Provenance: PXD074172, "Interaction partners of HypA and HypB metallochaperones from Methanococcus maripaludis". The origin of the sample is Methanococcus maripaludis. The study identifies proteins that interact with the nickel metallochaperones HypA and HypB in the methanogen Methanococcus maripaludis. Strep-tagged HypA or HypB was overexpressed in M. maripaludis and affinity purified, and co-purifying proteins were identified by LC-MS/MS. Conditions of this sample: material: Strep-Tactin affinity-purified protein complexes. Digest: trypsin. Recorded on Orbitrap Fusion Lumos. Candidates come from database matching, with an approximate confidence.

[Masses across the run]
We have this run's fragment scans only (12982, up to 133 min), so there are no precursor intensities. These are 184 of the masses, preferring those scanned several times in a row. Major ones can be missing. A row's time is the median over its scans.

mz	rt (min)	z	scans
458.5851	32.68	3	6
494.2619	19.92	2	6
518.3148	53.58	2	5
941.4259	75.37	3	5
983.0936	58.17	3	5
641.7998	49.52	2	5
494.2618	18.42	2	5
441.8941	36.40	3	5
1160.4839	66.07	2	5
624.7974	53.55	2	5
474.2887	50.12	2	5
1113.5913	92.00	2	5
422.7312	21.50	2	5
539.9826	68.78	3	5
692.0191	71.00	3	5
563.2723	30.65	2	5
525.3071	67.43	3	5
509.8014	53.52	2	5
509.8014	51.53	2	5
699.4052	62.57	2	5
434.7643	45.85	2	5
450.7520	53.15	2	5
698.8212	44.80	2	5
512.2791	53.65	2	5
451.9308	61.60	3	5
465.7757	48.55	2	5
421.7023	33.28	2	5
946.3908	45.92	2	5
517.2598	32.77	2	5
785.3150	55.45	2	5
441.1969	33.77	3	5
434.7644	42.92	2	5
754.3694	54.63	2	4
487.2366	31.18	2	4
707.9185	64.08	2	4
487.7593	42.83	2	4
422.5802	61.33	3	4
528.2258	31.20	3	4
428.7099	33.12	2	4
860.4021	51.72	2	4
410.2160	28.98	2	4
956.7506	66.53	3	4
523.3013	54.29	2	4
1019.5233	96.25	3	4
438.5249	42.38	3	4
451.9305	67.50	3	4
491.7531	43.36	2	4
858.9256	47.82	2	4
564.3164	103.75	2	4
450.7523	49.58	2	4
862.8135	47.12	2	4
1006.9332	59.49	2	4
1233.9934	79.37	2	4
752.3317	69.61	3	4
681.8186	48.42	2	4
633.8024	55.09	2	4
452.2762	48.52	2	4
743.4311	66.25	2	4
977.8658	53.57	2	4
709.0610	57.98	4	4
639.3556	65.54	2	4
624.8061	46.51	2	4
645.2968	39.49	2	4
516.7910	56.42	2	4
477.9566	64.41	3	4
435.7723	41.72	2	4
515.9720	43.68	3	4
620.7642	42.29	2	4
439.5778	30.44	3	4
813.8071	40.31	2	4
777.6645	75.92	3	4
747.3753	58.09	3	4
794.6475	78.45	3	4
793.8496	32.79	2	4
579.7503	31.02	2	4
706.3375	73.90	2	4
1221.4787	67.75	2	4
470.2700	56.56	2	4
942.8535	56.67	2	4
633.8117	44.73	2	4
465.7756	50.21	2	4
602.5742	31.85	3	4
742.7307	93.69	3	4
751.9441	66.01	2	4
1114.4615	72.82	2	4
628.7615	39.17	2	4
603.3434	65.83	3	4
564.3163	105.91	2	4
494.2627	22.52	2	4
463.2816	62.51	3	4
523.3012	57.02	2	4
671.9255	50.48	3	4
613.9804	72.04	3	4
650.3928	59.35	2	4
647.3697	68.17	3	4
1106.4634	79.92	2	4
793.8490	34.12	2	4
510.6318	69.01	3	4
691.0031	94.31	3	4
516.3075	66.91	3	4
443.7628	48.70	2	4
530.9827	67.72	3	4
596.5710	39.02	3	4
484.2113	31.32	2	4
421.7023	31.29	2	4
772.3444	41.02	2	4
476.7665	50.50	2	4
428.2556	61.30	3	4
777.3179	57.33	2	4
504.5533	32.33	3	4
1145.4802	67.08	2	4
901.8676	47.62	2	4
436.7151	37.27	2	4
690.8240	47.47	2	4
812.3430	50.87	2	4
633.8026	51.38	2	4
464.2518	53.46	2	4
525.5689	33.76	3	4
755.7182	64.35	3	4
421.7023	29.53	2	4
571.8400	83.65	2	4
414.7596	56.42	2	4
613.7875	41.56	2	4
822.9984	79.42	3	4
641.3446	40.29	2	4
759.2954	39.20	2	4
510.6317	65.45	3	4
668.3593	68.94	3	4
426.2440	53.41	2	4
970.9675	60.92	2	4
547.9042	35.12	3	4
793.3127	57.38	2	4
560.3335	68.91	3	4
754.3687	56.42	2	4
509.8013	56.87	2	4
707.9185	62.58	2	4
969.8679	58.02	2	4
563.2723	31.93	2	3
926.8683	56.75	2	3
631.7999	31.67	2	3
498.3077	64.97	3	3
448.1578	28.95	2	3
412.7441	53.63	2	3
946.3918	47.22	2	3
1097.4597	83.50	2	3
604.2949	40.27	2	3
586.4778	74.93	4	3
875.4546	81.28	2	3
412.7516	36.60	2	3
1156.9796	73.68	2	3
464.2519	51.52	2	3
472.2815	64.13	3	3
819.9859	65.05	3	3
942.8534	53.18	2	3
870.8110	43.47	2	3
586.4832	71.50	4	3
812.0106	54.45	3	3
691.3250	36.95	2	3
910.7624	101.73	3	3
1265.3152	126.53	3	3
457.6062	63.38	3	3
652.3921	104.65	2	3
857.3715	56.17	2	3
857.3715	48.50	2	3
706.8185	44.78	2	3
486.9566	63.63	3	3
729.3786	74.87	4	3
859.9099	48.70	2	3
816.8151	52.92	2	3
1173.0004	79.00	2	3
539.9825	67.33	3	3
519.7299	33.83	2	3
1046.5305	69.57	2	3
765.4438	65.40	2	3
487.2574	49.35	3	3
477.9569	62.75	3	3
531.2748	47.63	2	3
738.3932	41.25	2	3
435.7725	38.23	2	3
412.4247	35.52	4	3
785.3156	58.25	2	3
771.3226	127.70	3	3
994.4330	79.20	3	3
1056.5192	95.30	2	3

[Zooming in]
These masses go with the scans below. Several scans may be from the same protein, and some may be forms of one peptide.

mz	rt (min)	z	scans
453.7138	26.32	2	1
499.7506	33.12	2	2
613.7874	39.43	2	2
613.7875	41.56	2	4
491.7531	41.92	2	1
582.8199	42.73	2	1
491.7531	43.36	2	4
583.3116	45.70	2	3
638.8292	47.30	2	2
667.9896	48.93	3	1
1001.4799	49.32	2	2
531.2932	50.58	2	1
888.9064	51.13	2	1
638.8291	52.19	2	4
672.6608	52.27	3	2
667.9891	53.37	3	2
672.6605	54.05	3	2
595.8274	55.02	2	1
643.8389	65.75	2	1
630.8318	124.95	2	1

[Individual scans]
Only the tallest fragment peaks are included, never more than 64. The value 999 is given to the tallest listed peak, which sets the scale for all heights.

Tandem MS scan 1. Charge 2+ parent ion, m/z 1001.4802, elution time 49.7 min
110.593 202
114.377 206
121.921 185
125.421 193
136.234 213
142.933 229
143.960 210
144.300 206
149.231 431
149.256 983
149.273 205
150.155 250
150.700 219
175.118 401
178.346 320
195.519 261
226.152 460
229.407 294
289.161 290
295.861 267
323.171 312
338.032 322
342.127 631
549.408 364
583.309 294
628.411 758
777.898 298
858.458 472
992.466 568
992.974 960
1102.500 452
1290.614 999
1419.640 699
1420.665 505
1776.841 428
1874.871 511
Candidates:
#1 KPDELESTEDDDILINR (0.90)
From: Uncharacterized protein (HNP93_001433, A0A7J9P6B1)
Ion assignments: 175.118 (y1), 289.161 (y2), 628.411 (y5), 858.458 (y7), 1290.614 (y11), 1419.640 (y12), 1776.841 (y15), 226.152 (b2), 583.309 (b5), 323.171 (b3-H2O), 992.466 (prec-H2O++), 992.974 (prec-NH3++), 342.127 (internal PDE)

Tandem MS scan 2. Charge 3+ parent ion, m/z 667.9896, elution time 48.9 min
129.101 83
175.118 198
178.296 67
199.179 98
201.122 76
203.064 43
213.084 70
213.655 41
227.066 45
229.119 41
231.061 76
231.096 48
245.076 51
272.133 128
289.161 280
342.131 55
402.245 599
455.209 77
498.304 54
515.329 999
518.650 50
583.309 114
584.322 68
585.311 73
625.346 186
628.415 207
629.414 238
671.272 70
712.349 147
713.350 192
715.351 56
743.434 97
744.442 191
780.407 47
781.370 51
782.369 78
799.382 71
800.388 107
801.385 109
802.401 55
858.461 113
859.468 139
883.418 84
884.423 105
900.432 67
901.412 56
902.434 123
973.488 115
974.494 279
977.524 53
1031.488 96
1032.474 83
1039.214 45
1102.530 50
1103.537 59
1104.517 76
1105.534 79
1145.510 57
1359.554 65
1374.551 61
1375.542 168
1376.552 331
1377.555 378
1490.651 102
Same neutral mass as scan 1, at another charge. Shared peaks include scan 1's b5, y1, y2, y5 and y7.
Candidates:
#1 KPDELESTEDDDILINR (0.99)
From: Uncharacterized protein (HNP93_001433, A0A7J9P6B1)
Ion assignments: 175.118 (y1), 289.161 (y2), 402.245 (y3), 515.329 (y4), 628.415 (y5), 743.434 (y6), 858.461 (y7), 973.488 (y8), 1102.530 (y9), 583.309 (b5), 712.349 (b6), 799.382 (b7), 900.432 (b8), 1374.551 (b12), 272.133 (y2-NH3), 498.304 (y4-NH3), 781.370 (b7-H2O), 201.122 (internal DI-CO), 203.064 (internal DD-CO), 213.084 (internal PD), 227.066 (internal DE-H2O), 229.119 (internal DI), 231.061 (internal DD), 231.096 (internal TE), 245.076 (internal DE), 342.131 (internal PDE), 455.209 (internal PDEL), 1103.537 (y9 isotope)

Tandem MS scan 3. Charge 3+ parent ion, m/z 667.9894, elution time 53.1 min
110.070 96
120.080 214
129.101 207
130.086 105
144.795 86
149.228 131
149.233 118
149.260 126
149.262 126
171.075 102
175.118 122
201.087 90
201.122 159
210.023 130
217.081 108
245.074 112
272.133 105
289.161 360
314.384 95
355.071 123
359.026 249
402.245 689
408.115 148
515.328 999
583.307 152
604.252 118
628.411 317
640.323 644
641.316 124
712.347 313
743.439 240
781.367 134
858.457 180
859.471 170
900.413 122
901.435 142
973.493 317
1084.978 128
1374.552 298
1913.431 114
The same neutral mass as scan 1, in a different charge state, but 3 min later. Recurring here: scan 1's b5, y1, y2, y5 and y7.
Candidates:
#1 KPDELESTEDDDILINR (0.99)
From: Uncharacterized protein (HNP93_001433, A0A7J9P6B1)
Ion assignments: 175.118 (y1), 289.161 (y2), 402.245 (y3), 515.328 (y4), 628.411 (y5), 743.439 (y6), 858.457 (y7), 973.493 (y8), 583.307 (b5), 712.347 (b6), 1374.552 (b12), 272.133 (y2-NH3), 781.367 (b7-H2O), 217.081 (internal ES), 245.074 (internal DE)

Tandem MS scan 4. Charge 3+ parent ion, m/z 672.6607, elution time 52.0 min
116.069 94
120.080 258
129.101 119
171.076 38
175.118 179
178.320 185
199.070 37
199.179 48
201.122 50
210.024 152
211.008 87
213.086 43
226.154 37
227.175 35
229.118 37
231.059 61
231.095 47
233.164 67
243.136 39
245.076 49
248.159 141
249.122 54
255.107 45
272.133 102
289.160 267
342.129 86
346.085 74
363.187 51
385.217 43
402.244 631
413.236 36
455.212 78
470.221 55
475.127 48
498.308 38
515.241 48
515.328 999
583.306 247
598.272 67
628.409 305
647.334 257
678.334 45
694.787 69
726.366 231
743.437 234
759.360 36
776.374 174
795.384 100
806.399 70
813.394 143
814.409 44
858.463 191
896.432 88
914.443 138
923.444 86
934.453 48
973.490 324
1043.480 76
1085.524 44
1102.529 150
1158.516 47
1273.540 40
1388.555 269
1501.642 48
Candidates:
#1 KPDEIESTEDDEILINR (0.85)
#2 KPDEIETSEDDEILINR (0.05)
#3 KPDEIESTEDEDILINR (0.05)
From: a variant or close relative of Uncharacterized protein (HNP93_001433, A0A7J9P6B1)
Ion assignments, assuming the first: 175.118 (y1), 289.160 (y2), 402.244 (y3), 515.328 (y4), 628.409 (y5), 226.154 (b2), 470.221 (b4), 583.306 (b5), 515.241 (b9++), 1388.555 (b12), 694.787 (b12++), 1501.642 (b13), 272.133 (y2-NH3), 385.217 (y3-NH3), 498.308 (y4-NH3), 199.179 (internal IL-CO), 213.086 (internal PD), 227.175 (internal IL), 231.059 (internal DD), 231.095 (internal TE), 245.076 (internal DE), 342.129 (internal PDE), 455.212 (internal PDEI)

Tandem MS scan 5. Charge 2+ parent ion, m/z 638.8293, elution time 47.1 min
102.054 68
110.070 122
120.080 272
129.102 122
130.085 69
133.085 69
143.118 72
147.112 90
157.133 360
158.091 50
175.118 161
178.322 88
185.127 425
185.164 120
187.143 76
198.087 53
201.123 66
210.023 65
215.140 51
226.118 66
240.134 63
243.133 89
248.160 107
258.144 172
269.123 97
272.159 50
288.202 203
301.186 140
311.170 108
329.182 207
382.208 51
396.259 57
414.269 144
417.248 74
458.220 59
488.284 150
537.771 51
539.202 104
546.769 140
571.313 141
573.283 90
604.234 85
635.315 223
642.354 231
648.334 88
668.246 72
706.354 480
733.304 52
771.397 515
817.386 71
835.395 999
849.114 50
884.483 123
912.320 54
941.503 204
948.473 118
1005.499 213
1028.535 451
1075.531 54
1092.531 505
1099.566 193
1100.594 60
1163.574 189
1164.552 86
Candidates:
#1 IASGIEAM[Oxidation]AELR (0.99)
From: Uncharacterized protein (HNP93_001433, A0A7J9P6B1)
Ion assignments: 175.118 (y1), 288.202 (y2), 417.248 (y3), 488.284 (y4), 635.315 (y5), 706.354 (y6), 835.395 (y7), 948.473 (y8), 1005.499 (y9), 1092.531 (y10), 546.769 (y10++), 1163.574 (y11), 185.127 (b2), 272.159 (b3), 329.182 (b4), 571.313 (b6), 642.354 (b7), 158.091 (y1-NH3), 771.397 (y7-CH4SO), 817.386 (y7-H2O), 884.483 (y8-CH4SO), 941.503 (y9-CH4SO), 1028.535 (y10-CH4SO), 537.771 (y10-H2O++), 1099.566 (y11-CH4SO), 573.283 (y11-H2O++), 311.170 (b4-H2O), 157.133 (a2), 301.186 (a4), 215.140 (internal IE-CO), 240.134 (internal SGI-H2O), 243.133 (internal IE), 258.144 (internal SGI), 102.054 (Imm-E)

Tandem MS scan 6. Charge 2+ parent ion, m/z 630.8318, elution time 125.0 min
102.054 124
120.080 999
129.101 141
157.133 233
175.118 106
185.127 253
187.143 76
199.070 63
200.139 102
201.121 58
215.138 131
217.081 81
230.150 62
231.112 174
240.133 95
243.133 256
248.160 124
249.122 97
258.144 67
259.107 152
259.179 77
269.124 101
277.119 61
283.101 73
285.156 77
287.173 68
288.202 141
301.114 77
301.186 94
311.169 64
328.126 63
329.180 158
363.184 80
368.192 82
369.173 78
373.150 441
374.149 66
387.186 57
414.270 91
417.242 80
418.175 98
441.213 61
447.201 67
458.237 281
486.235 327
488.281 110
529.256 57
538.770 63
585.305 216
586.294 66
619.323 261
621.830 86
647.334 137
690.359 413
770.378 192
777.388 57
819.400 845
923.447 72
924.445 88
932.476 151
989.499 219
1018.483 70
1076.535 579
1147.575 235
Compared with scan 5, the neutral mass is about 15.99 Da lighter. The peaks in common include that scan's b2, b4, y1, y2, y3 and y4. Moved by the same mass: that scan's y5 to 619.323, y6 to 690.359, y7 to 819.400, y8 to 932.476, y9 to 989.499.
Candidates:
#1 IASGIEAMAELR (0.99)
From: Uncharacterized protein (HNP93_001433, A0A7J9P6B1)
Ion assignments: 175.118 (y1), 288.202 (y2), 417.242 (y3), 488.281 (y4), 619.323 (y5), 690.359 (y6), 819.400 (y7), 932.476 (y8), 989.499 (y9), 1076.535 (y10), 538.770 (y10++), 1147.575 (y11), 185.127 (b2), 329.180 (b4), 458.237 (y8-NH3++), 311.169 (b4-H2O), 157.133 (a2), 301.186 (a4), 621.830 (prec-H2O++), 215.138 (internal IE-CO), 240.133 (internal SGI-H2O), 243.133 (internal IE), 258.144 (internal SGI), 387.186 (internal SGIE), 102.054 (Imm-E)

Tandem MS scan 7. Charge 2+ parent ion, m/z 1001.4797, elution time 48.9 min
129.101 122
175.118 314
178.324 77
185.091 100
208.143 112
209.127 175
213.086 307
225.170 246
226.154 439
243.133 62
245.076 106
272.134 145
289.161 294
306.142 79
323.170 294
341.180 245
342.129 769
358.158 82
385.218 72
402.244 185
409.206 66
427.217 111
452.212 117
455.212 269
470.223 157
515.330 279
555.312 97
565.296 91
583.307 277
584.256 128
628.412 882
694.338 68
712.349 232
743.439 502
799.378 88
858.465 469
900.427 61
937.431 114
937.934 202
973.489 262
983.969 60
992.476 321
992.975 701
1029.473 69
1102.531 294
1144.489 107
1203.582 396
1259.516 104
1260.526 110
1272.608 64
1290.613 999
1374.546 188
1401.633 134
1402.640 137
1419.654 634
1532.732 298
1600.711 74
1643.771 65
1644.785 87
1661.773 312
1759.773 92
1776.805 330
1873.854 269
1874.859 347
Same precursor as scan 1. The peaks in common include scan 1's b5, y1, y2, y5, y7, y11, y12 and y15.
Candidates:
#1 KPDELESTEDDDILINR (0.99)
From: Uncharacterized protein (HNP93_001433, A0A7J9P6B1)
Ion assignments: 175.118 (y1), 289.161 (y2), 402.244 (y3), 515.330 (y4), 628.412 (y5), 743.439 (y6), 858.465 (y7), 973.489 (y8), 1102.531 (y9), 1203.582 (y10), 1290.613 (y11), 1419.654 (y12), 1532.732 (y13), 1661.773 (y14), 1776.805 (y15), 1873.854 (y16), 937.431 (y16++), 226.154 (b2), 341.180 (b3), 470.223 (b4), 583.307 (b5), 712.349 (b6), 799.378 (b7), 900.427 (b8), 1029.473 (b9), 1144.489 (b10), 1259.516 (b11), 1374.546 (b12), 1600.711 (b14), 272.134 (y2-NH3), 385.218 (y3-NH3), 1272.608 (y11-H2O), 1401.633 (y12-H2O), 1402.640 (y12-NH3), 1643.771 (y14-H2O), 1759.773 (y15-NH3), 208.143 (b2-H2O), 209.127 (b2-NH3), 323.170 (b3-H2O), 452.212 (b4-H2O), 565.296 (b5-H2O), 694.338 (b6-H2O), 555.312 (a5), 992.476 (prec-H2O++), 992.975 (prec-NH3++), 185.091 (internal PD-CO), 213.086 (internal PD), 243.133 (internal EL), 245.076 (internal DE), 342.129 (internal PDE), 358.158 (internal DEL), 455.212 (internal PDEL), 584.256 (internal PDELE), 937.934 (y16++ isotope), 1260.526 (b11 isotope), 1644.785 (y14-H2O isotope), 1874.859 (y16 isotope)

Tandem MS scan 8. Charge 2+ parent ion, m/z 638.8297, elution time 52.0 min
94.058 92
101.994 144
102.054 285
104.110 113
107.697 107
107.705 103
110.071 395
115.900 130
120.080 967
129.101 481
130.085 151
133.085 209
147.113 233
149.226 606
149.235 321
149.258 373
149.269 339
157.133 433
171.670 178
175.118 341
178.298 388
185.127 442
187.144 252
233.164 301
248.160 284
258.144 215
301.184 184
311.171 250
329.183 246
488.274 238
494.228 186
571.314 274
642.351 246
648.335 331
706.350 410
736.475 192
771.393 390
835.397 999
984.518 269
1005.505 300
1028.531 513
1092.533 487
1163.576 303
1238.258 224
Same precursor as scan 5, but 5 min later. Recurring here: that scan's b7, y1, y4, y6, y7, y9, y10 and y11.
Candidates:
#1 IASGIEAM[Oxidation]AELR (0.99)
From: Uncharacterized protein (HNP93_001433, A0A7J9P6B1)
Ion assignments: 175.118 (y1), 488.274 (y4), 706.350 (y6), 835.397 (y7), 1005.505 (y9), 1092.533 (y10), 1163.576 (y11), 185.127 (b2), 329.183 (b4), 571.314 (b6), 642.351 (b7), 771.393 (y7-CH4SO), 1028.531 (y10-CH4SO), 311.171 (b4-H2O), 157.133 (a2), 258.144 (internal SGI), 102.054 (Imm-E)

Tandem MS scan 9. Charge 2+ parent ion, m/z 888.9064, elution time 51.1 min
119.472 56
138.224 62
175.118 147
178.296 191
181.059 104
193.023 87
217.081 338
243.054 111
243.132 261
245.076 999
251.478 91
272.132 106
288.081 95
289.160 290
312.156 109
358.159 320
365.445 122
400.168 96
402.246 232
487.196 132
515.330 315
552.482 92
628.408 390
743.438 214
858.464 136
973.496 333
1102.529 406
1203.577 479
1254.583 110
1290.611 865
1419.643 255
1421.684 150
Relative to scan 7, the neutral mass is about 225.15 Da lighter. Recurring here: that scan's y5, y6, y7, y8, y9, y10, y11 and y12. Shifted by that mass: scan 7's b4 to 245.076 (b2 here), b5 to 358.159 (b3 here), b6 to 487.196 (b4 here).
Candidates:
#1 DELESTEDDDILINR (0.99)
From: Uncharacterized protein (HNP93_001433, A0A7J9P6B1)
Ion assignments: 175.118 (y1), 289.160 (y2), 402.246 (y3), 515.330 (y4), 628.408 (y5), 743.438 (y6), 858.464 (y7), 973.496 (y8), 1102.529 (y9), 1203.577 (y10), 1290.611 (y11), 1419.643 (y12), 245.076 (b2), 358.159 (b3), 487.196 (b4), 272.132 (y2-NH3), 217.081 (a2), 243.132 (internal EL)

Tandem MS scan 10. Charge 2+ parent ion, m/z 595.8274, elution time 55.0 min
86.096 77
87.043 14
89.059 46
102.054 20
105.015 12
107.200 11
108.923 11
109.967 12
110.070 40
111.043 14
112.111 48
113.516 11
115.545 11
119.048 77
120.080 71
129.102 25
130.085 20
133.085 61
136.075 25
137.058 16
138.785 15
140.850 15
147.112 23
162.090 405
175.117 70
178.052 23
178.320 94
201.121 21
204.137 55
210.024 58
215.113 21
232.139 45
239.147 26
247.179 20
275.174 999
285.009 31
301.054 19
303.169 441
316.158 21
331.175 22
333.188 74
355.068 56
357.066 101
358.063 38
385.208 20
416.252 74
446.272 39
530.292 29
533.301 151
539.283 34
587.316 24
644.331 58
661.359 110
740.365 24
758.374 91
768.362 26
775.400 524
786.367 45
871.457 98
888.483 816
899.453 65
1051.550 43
Candidates:
#1 [Delta:H(2)C(2)]-IYLNQSLTGR (0.85)
From: Uncharacterized protein (HNP93_001433, A0A7J9P6B1)
Ion assignments: 175.117 (y1), 232.139 (y2), 333.188 (y3), 446.272 (y4), 533.301 (y5), 661.359 (y6), 775.400 (y7), 888.483 (y8), 1051.550 (y9), 303.169 (b2), 416.252 (b3), 530.292 (b4), 215.113 (y2-NH3), 316.158 (y3-NH3), 644.331 (y6-NH3), 758.374 (y7-NH3), 871.457 (y8-NH3), 112.111 (a1), 275.174 (a2), 587.316 (prec-NH3++), 201.121 (internal SL), 86.096 (Imm-L/I), 136.075 (Imm-Y)

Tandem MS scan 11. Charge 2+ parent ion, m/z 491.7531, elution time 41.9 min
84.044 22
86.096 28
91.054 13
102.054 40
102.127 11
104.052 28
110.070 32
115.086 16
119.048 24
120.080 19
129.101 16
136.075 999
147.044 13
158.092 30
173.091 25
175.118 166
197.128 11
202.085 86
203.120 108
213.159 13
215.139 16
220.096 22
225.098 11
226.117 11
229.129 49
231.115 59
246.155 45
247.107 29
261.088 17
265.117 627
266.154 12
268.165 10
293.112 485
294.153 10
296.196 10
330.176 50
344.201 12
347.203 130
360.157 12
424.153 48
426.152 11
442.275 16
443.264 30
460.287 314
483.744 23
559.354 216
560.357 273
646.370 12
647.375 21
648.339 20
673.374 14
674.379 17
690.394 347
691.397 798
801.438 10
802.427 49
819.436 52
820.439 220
Candidates:
#1 YEMVLTAR (0.99)
From: Uncharacterized protein (HNP93_001433, A0A7J9P6B1)
Ion assignments: 175.118 (y1), 246.155 (y2), 347.203 (y3), 460.287 (y4), 559.354 (y5), 690.394 (y6), 819.436 (y7), 293.112 (b2), 424.153 (b3), 158.092 (y1-NH3), 229.129 (y2-NH3), 330.176 (y3-NH3), 442.275 (y4-H2O), 443.264 (y4-NH3), 673.374 (y6-NH3), 265.117 (a2), 173.091 (internal TA), 197.128 (internal LT-H2O), 203.120 (internal MV-CO), 213.159 (internal VL), 215.139 (internal LT), 231.115 (internal MV), 261.088 (internal EM), 344.201 (internal MVL), 360.157 (internal EMV), 84.044 (Imm-E-H2O), 86.096 (Imm-L/I), 102.054 (Imm-E), 104.052 (Imm-M), 136.075 (Imm-Y)

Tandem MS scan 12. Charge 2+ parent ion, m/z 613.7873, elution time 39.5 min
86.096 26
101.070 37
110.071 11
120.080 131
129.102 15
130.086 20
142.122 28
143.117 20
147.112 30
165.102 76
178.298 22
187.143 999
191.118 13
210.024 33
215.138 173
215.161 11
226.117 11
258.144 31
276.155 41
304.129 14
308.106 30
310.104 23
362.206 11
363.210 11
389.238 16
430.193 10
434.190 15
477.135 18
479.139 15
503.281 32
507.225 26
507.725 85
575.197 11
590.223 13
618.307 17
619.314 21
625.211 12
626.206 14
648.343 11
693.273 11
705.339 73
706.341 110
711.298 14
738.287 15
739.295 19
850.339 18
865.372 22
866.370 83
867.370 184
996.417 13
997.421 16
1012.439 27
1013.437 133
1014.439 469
Candidates:
#1 TIFC[Carbamidomethyl]SDNIEK (0.99)
From: Uncharacterized protein (HNP93_001433, A0A7J9P6B1)
Ion assignments: 147.112 (y1), 276.155 (y2), 389.238 (y3), 503.281 (y4), 618.307 (y5), 705.339 (y6), 865.372 (y7), 1012.439 (y8), 215.138 (b2), 362.206 (b3), 129.102 (y1-H2O), 130.086 (y1-NH3), 258.144 (y2-H2O), 187.143 (a2), 308.106 (internal FC[Carbamidomethyl]), 430.193 (internal SDNI), 477.135 (internal C[Carbamidomethyl]SDN), 86.096 (Imm-L/I), 120.080 (Imm-F)

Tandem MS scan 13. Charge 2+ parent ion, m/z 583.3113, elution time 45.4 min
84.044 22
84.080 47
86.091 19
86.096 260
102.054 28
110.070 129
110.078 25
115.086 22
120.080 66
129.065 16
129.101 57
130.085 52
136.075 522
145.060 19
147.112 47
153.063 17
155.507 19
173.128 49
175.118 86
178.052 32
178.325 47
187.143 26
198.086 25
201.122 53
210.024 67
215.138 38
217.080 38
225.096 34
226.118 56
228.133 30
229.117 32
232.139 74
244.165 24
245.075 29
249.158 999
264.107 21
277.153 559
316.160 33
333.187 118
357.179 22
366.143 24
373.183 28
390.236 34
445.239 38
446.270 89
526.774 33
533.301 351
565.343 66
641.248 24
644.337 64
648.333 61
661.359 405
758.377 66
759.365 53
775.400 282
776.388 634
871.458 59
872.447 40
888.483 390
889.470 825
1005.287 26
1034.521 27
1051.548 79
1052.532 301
Against scan 10, this peptide measures about 25.03 Da lighter. The peaks in common include that scan's y1, y2, y3, y4, y5 and y6.
Candidates:
#1 IYLN[Deamidated]QSLTGR (0.98)
From: Uncharacterized protein (HNP93_001433, A0A7J9P6B1)
Ion assignments: 175.118 (y1), 232.139 (y2), 333.187 (y3), 446.270 (y4), 533.301 (y5), 661.359 (y6), 776.388 (y7), 889.470 (y8), 445.239 (y8++), 1052.532 (y9), 526.774 (y9++), 277.153 (b2), 390.236 (b3), 316.160 (y3-NH3), 644.337 (y6-NH3), 758.377 (y7-H2O), 759.365 (y7-NH3), 871.458 (y8-H2O), 872.447 (y8-NH3), 1034.521 (y9-H2O), 249.158 (a2), 173.128 (internal SL-CO), 187.143 (internal LT-CO), 201.122 (internal SL), 215.138 (internal LT), 229.117 (internal LN[Deamidated]), 84.044 (Imm-Q-NH3), 86.096 (Imm-L/I), 136.075 (Imm-Y)

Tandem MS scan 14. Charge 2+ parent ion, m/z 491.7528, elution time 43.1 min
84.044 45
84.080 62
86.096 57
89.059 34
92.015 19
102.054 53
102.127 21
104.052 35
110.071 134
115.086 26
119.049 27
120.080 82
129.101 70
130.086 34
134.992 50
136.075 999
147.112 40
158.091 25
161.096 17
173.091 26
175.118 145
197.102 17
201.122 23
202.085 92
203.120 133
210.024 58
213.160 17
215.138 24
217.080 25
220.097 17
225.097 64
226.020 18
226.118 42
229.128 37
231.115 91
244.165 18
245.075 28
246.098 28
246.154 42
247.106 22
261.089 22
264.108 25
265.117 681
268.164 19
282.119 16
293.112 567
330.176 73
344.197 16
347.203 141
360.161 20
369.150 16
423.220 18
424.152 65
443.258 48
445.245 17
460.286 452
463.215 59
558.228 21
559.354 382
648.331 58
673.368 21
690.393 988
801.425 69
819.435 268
The same precursor as scan 11. The peaks in common include scan 11's b3, y1, y2, y3, y4, y5, y6 and y7.
Candidates:
#1 YEMVLTAR (0.99)
From: Uncharacterized protein (HNP93_001433, A0A7J9P6B1)
Ion assignments: 175.118 (y1), 246.154 (y2), 347.203 (y3), 460.286 (y4), 559.354 (y5), 690.393 (y6), 819.435 (y7), 293.112 (b2), 424.152 (b3), 158.091 (y1-NH3), 229.128 (y2-NH3), 330.176 (y3-NH3), 443.258 (y4-NH3), 673.368 (y6-NH3), 801.425 (y7-H2O), 265.117 (a2), 173.091 (internal TA), 203.120 (internal MV-CO), 213.160 (internal VL), 215.138 (internal LT), 231.115 (internal MV), 261.089 (internal EM), 344.197 (internal MVL), 445.245 (internal MVLT), 84.044 (Imm-E-H2O), 86.096 (Imm-L/I), 102.054 (Imm-E), 104.052 (Imm-M), 136.075 (Imm-Y)

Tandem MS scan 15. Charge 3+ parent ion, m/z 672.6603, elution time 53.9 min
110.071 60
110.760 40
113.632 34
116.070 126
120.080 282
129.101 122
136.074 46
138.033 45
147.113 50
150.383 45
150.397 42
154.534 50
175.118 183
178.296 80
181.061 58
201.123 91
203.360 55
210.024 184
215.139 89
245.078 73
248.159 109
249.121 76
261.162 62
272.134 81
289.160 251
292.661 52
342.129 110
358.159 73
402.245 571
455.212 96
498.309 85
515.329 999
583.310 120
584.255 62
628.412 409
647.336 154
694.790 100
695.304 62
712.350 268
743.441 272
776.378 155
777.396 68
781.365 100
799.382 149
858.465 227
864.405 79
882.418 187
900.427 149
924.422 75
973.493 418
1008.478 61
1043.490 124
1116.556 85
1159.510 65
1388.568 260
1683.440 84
The same precursor as scan 4, but 2 min later. Shared peaks include scan 4's b5, b12, b12++, y1, y2, y3, y4 and y5.
Candidates:
#1 KPDEIESTEDDEILINR (0.98)
From: a variant or close relative of Uncharacterized protein (HNP93_001433, A0A7J9P6B1)
Ion assignments: 175.118 (y1), 289.160 (y2), 402.245 (y3), 515.329 (y4), 628.412 (y5), 1116.556 (y9), 583.310 (b5), 712.350 (b6), 799.382 (b7), 900.427 (b8), 1388.568 (b12), 694.790 (b12++), 864.405 (b15++), 272.134 (y2-NH3), 498.309 (y4-NH3), 781.365 (b7-H2O), 882.418 (b8-H2O), 245.078 (internal DE), 342.129 (internal PDE), 358.159 (internal DEI), 455.212 (internal PDEI), 584.255 (internal PDEIE)

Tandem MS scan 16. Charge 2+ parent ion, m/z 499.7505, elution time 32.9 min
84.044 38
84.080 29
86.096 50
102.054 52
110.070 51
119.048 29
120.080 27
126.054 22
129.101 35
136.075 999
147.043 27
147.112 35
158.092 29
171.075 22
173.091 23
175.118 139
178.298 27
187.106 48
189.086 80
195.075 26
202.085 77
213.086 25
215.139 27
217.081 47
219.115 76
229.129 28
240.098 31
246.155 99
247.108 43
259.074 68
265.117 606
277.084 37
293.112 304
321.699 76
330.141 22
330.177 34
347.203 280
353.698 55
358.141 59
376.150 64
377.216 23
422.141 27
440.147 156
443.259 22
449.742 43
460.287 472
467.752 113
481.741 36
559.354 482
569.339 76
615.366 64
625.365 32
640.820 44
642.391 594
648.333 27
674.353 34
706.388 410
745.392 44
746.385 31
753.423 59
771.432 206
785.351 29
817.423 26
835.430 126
Compared with scan 11, the neutral mass is about 15.99 Da heavier. Recurring here: scan 11's b2, y1, y2, y3, y4 and y5. Moved by the same mass: that scan's b3 to 440.147, y6 to 706.388, y7 to 835.430.
Candidates:
#1 YEM[Oxidation]VLTAR (0.99)
From: Uncharacterized protein (HNP93_001433, A0A7J9P6B1)
Ion assignments: 175.118 (y1), 246.155 (y2), 347.203 (y3), 460.287 (y4), 559.354 (y5), 706.388 (y6), 353.698 (y6++), 835.430 (y7), 293.112 (b2), 440.147 (b3), 158.092 (y1-NH3), 229.129 (y2-NH3), 330.177 (y3-NH3), 443.259 (y4-NH3), 642.391 (y6-CH4SO), 321.699 (y6-CH4SO++), 771.432 (y7-CH4SO), 817.423 (y7-H2O), 376.150 (b3-CH4SO), 422.141 (b3-H2O), 265.117 (a2), 467.752 (prec-CH4SO++), 173.091 (internal TA), 215.139 (internal LT), 219.115 (internal M[Oxidation]V-CO), 247.108 (internal M[Oxidation]V), 259.074 (internal EM[Oxidation]-H2O), 277.084 (internal EM[Oxidation]), 84.044 (Imm-E-H2O), 86.096 (Imm-L/I), 102.054 (Imm-E), 136.075 (Imm-Y)

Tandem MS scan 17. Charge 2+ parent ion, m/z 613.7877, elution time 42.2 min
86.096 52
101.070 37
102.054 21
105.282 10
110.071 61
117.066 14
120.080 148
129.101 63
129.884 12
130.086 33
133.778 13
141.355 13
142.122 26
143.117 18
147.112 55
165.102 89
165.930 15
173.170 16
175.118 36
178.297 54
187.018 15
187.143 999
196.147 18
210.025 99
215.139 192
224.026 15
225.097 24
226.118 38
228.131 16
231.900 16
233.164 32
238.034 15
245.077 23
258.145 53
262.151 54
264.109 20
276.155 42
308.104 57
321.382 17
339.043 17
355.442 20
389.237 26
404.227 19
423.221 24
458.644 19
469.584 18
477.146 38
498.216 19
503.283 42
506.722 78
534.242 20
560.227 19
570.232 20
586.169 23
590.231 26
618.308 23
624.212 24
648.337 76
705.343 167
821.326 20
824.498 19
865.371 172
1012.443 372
The same precursor as scan 12, but 3 min later. The peaks in common include that scan's y1, y2, y3, y4, y5, y6, y7 and y8.
Candidates:
#1 TIFC[Carbamidomethyl]SDNIEK (0.99)
From: Uncharacterized protein (HNP93_001433, A0A7J9P6B1)
Ion assignments: 147.112 (y1), 276.155 (y2), 389.237 (y3), 503.283 (y4), 618.308 (y5), 705.343 (y6), 865.371 (y7), 1012.443 (y8), 506.722 (y8++), 215.139 (b2), 129.101 (y1-H2O), 130.086 (y1-NH3), 258.145 (y2-H2O), 498.216 (y8-NH3++), 187.143 (a2), 308.104 (internal FC[Carbamidomethyl]), 86.096 (Imm-L/I), 102.054 (Imm-E), 120.080 (Imm-F)

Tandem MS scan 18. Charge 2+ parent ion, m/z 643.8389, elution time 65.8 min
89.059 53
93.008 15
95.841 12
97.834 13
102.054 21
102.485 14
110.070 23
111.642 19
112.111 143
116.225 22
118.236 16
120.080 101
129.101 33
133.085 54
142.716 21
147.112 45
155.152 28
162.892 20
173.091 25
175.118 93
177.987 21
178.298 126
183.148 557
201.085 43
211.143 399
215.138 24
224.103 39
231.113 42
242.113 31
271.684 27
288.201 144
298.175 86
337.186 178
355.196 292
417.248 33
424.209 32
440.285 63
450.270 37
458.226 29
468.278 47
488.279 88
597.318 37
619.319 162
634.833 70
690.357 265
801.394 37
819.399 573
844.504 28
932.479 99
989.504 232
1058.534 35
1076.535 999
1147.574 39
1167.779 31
Compared with scan 6, the neutral mass is about 26.01 Da heavier. Recurring here: scan 6's y4, y5, y6, y7, y8, y9, y10 and y11. Shifted by that mass: scan 6's b2 to 211.143, b4 to 355.196.
Candidates:
#1 [Delta:H(2)C(2)]-IASGIEAMAELR (0.85)
From: Uncharacterized protein (HNP93_001433, A0A7J9P6B1)
Ion assignments: 175.118 (y1), 288.201 (y2), 417.248 (y3), 488.279 (y4), 619.319 (y5), 690.357 (y6), 819.399 (y7), 932.479 (y8), 989.504 (y9), 1076.535 (y10), 1147.574 (y11), 211.143 (b2), 298.175 (b3), 355.196 (b4), 468.278 (b5), 597.318 (b6), 801.394 (y7-H2O), 1058.534 (y10-H2O), 337.186 (b4-H2O), 450.270 (b5-H2O), 112.111 (a1), 183.148 (a2), 440.285 (a5), 634.833 (prec-H2O++), 173.091 (internal EA-CO), 201.085 (internal EA), 102.054 (Imm-E)

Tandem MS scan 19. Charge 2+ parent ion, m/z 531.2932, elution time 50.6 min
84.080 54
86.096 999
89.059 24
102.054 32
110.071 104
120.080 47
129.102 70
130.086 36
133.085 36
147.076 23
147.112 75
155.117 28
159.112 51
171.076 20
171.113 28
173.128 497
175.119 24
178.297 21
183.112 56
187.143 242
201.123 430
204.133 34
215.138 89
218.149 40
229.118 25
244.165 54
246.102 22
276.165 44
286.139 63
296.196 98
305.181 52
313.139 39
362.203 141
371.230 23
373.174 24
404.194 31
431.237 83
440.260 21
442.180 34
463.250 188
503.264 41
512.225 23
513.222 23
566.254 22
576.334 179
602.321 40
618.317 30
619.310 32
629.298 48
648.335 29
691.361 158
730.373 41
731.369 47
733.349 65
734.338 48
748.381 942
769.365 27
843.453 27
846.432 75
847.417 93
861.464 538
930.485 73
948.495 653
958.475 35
Candidates:
#1 ISIGDLTGSAK (0.99)
From: Uncharacterized protein (HNP93_001433, A0A7J9P6B1)
Ion assignments: 147.112 (y1), 218.149 (y2), 305.181 (y3), 362.203 (y4), 463.250 (y5), 576.334 (y6), 691.361 (y7), 748.381 (y8), 861.464 (y9), 431.237 (y9++), 948.495 (y10), 201.123 (b2), 371.230 (b4), 129.102 (y1-H2O), 130.086 (y1-NH3), 730.373 (y8-H2O), 843.453 (y9-H2O), 930.485 (y10-H2O), 183.112 (b2-H2O), 296.196 (b3-H2O), 173.128 (a2), 171.113 (internal IG), 187.143 (internal LT-CO), 215.138 (internal LT), 229.118 (internal DL), 286.139 (internal IGD), 84.080 (Imm-K-NH3), 86.096 (Imm-L/I)

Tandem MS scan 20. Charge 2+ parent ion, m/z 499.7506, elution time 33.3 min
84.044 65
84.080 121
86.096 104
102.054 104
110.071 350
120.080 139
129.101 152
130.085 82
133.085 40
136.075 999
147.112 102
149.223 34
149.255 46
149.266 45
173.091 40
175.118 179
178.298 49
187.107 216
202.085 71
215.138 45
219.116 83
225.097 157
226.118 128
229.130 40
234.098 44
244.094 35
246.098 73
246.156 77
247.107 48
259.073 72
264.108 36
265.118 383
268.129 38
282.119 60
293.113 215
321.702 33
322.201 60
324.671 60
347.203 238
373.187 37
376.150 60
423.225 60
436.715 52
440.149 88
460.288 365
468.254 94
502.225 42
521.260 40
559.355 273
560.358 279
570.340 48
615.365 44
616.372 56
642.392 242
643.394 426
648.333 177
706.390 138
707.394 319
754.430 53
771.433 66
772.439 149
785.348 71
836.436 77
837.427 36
The same precursor as scan 16 and at about the same time. Shared peaks include scan 16's b2, b3, y1, y2, y3, y4, y5 and y6.
Candidates:
#1 YEM[Oxidation]VLTAR (0.99)
From: Uncharacterized protein (HNP93_001433, A0A7J9P6B1)
Ion assignments: 175.118 (y1), 246.156 (y2), 347.203 (y3), 460.288 (y4), 559.355 (y5), 706.390 (y6), 293.113 (b2), 440.149 (b3), 229.130 (y2-NH3), 642.392 (y6-CH4SO), 771.433 (y7-CH4SO), 376.150 (b3-CH4SO), 265.118 (a2), 84.044 (Imm-E-H2O), 86.096 (Imm-L/I), 102.054 (Imm-E), 136.075 (Imm-Y)

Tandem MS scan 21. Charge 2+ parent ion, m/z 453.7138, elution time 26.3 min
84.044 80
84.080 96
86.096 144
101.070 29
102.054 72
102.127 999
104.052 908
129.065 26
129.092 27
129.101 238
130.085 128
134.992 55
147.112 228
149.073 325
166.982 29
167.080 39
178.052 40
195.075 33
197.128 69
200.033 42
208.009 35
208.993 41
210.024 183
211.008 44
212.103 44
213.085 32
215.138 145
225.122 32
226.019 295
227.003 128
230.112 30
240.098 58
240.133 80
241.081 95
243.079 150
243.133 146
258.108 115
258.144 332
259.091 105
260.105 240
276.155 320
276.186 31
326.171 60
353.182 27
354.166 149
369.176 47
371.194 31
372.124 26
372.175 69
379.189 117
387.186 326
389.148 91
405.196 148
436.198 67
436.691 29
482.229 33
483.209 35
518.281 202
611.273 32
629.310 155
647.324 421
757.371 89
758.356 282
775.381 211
Candidates:
#1 MQEIEEK (0.99)
From: Uncharacterized protein (HNP93_001433, A0A7J9P6B1)
Ion assignments: 147.112 (y1), 276.155 (y2), 405.196 (y3), 518.281 (y4), 647.324 (y5), 775.381 (y6), 260.105 (b2), 389.148 (b3), 129.101 (y1-H2O), 130.085 (y1-NH3), 258.144 (y2-H2O), 387.186 (y3-H2O), 629.310 (y5-H2O), 757.371 (y6-H2O), 758.356 (y6-NH3), 379.189 (y6-H2O++), 243.079 (b2-NH3), 372.124 (b3-NH3), 215.138 (internal EI-CO), 225.122 (internal EI-H2O), 230.112 (internal QE-CO), 240.098 (internal QE-H2O), 241.081 (internal EE-H2O), 243.133 (internal EI), 258.108 (internal QE), 259.091 (internal EE), 353.182 (internal QEI-H2O), 354.166 (internal EIE-H2O), 371.194 (internal QEI), 372.175 (internal EIE), 84.044 (Imm-E-H2O), 84.080 (Imm-K-NH3), 86.096 (Imm-L/I), 101.070 (Imm-Q), 102.054 (Imm-E), 104.052 (Imm-M)

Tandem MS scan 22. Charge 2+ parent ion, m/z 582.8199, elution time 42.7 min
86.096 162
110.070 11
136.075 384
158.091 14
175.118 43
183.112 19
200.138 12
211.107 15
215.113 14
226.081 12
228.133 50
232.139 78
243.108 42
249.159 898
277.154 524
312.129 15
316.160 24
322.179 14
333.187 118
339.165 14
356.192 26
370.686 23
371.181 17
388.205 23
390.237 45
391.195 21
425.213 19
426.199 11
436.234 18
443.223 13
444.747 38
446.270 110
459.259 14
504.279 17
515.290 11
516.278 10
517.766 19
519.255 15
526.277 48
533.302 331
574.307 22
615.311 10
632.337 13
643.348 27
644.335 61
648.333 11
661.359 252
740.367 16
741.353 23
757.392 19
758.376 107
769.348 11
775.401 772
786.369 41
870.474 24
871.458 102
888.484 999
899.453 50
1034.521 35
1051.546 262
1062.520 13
Relative to scan 13, this peptide measures about 0.98 Da lighter. Shared peaks include scan 13's b2, b3, y1, y2, y3, y4, y5 and y6. Moved by the same mass, divided by the ion's charge: scan 13's y7 to 775.401, y8 to 888.484, y8++ to 444.747, y9 to 1051.546, y9++ to 526.277.
Candidates:
#1 IYLNQSLTGR (0.99)
From: Uncharacterized protein (HNP93_001433, A0A7J9P6B1)
Ion assignments: 175.118 (y1), 232.139 (y2), 333.187 (y3), 446.270 (y4), 533.302 (y5), 661.359 (y6), 775.401 (y7), 388.205 (y7++), 888.484 (y8), 444.747 (y8++), 1051.546 (y9), 526.277 (y9++), 277.154 (b2), 390.237 (b3), 504.279 (b4), 632.337 (b5), 158.091 (y1-NH3), 215.113 (y2-NH3), 316.160 (y3-NH3), 515.290 (y5-H2O), 516.278 (y5-NH3), 643.348 (y6-H2O), 644.335 (y6-NH3), 322.179 (y6-H2O++), 757.392 (y7-H2O), 758.376 (y7-NH3), 870.474 (y8-H2O), 871.458 (y8-NH3), 436.234 (y8-NH3++), 1034.521 (y9-NH3), 517.766 (y9-NH3++), 615.311 (b5-NH3), 249.159 (a2), 574.307 (prec-NH3++), 200.138 (internal LN-CO), 228.133 (internal LN), 243.108 (internal NQ), 356.192 (internal LNQ), 391.195 (internal YLN), 443.223 (internal LNQS), 519.255 (internal YLNQ), 86.096 (Imm-L/I), 136.075 (Imm-Y)

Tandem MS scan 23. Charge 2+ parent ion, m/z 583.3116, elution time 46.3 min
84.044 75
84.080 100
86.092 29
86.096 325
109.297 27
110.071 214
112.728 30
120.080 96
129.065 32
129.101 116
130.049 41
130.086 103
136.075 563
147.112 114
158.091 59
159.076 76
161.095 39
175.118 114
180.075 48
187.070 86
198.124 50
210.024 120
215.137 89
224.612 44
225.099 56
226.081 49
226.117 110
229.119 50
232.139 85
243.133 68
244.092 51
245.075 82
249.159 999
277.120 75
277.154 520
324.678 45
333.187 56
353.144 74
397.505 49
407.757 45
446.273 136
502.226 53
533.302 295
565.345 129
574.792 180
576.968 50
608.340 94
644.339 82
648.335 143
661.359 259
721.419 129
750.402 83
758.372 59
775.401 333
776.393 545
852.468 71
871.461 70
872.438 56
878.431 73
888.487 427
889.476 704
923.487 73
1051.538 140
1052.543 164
The same precursor as scan 13. Shared peaks include scan 13's y2, y3, y4, y5, y6, y7, y8 and y9.
Candidates:
#1 IYLN[Deamidated]QSLTGR (0.95)
From: Uncharacterized protein (HNP93_001433, A0A7J9P6B1)
Ion assignments: 175.118 (y1), 232.139 (y2), 333.187 (y3), 446.273 (y4), 533.302 (y5), 661.359 (y6), 776.393 (y7), 889.476 (y8), 1052.543 (y9), 277.154 (b2), 158.091 (y1-NH3), 644.339 (y6-NH3), 758.372 (y7-H2O), 871.461 (y8-H2O), 872.438 (y8-NH3), 249.159 (a2), 574.792 (prec-NH3++), 159.076 (internal TG), 215.137 (internal LT), 229.119 (internal LN[Deamidated]), 244.092 (internal N[Deamidated]Q), 84.044 (Imm-Q-NH3), 86.096 (Imm-L/I), 136.075 (Imm-Y)

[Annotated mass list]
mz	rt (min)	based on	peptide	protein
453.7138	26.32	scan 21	MQEIEEK	Uncharacterized protein (A0A7J9P6B1)
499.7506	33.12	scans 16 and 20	YEM[Oxidation]VLTAR	Uncharacterized protein (A0A7J9P6B1)
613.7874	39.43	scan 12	TIFC[Carbamidomethyl]SDNIEK	Uncharacterized protein (A0A7J9P6B1)
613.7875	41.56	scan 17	TIFC[Carbamidomethyl]SDNIEK	Uncharacterized protein (A0A7J9P6B1)
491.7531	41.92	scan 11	YEMVLTAR	Uncharacterized protein (A0A7J9P6B1)
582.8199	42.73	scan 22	IYLNQSLTGR	Uncharacterized protein (A0A7J9P6B1)
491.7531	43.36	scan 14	YEMVLTAR	Uncharacterized protein (A0A7J9P6B1)
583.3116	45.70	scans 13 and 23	IYLN[Deamidated]QSLTGR	Uncharacterized protein (A0A7J9P6B1)
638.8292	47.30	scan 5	IASGIEAM[Oxidation]AELR	Uncharacterized protein (A0A7J9P6B1)
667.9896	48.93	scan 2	KPDELESTEDDDILINR	Uncharacterized protein (A0A7J9P6B1)
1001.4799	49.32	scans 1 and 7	KPDELESTEDDDILINR	Uncharacterized protein (A0A7J9P6B1)
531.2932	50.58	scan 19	ISIGDLTGSAK	Uncharacterized protein (A0A7J9P6B1)
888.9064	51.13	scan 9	DELESTEDDDILINR	Uncharacterized protein (A0A7J9P6B1)
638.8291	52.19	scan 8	IASGIEAM[Oxidation]AELR	Uncharacterized protein (A0A7J9P6B1)
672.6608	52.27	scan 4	KPDEIESTEDDEILINR	a variant or close relative of Uncharacterized protein (A0A7J9P6B1)
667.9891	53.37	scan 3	KPDELESTEDDDILINR	Uncharacterized protein (A0A7J9P6B1)
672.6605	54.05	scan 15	KPDEIESTEDDEILINR	a variant or close relative of Uncharacterized protein (A0A7J9P6B1)
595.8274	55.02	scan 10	[Delta:H(2)C(2)]-IYLNQSLTGR	Uncharacterized protein (A0A7J9P6B1)
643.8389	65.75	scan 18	[Delta:H(2)C(2)]-IASGIEAMAELR	Uncharacterized protein (A0A7J9P6B1)
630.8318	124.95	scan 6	IASGIEAMAELR	Uncharacterized protein (A0A7J9P6B1)

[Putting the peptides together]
- Scans 1, 2, 3, 4, 5, 6, 7, 8, 9, 10, 11, 12, 13, 14, 15, 16, 17, 18, 19, 20, 21, 22 and 23: 9 peptides of Uncharacterized protein (HNP93_001433, A0A7J9P6B1) or of its close relatives.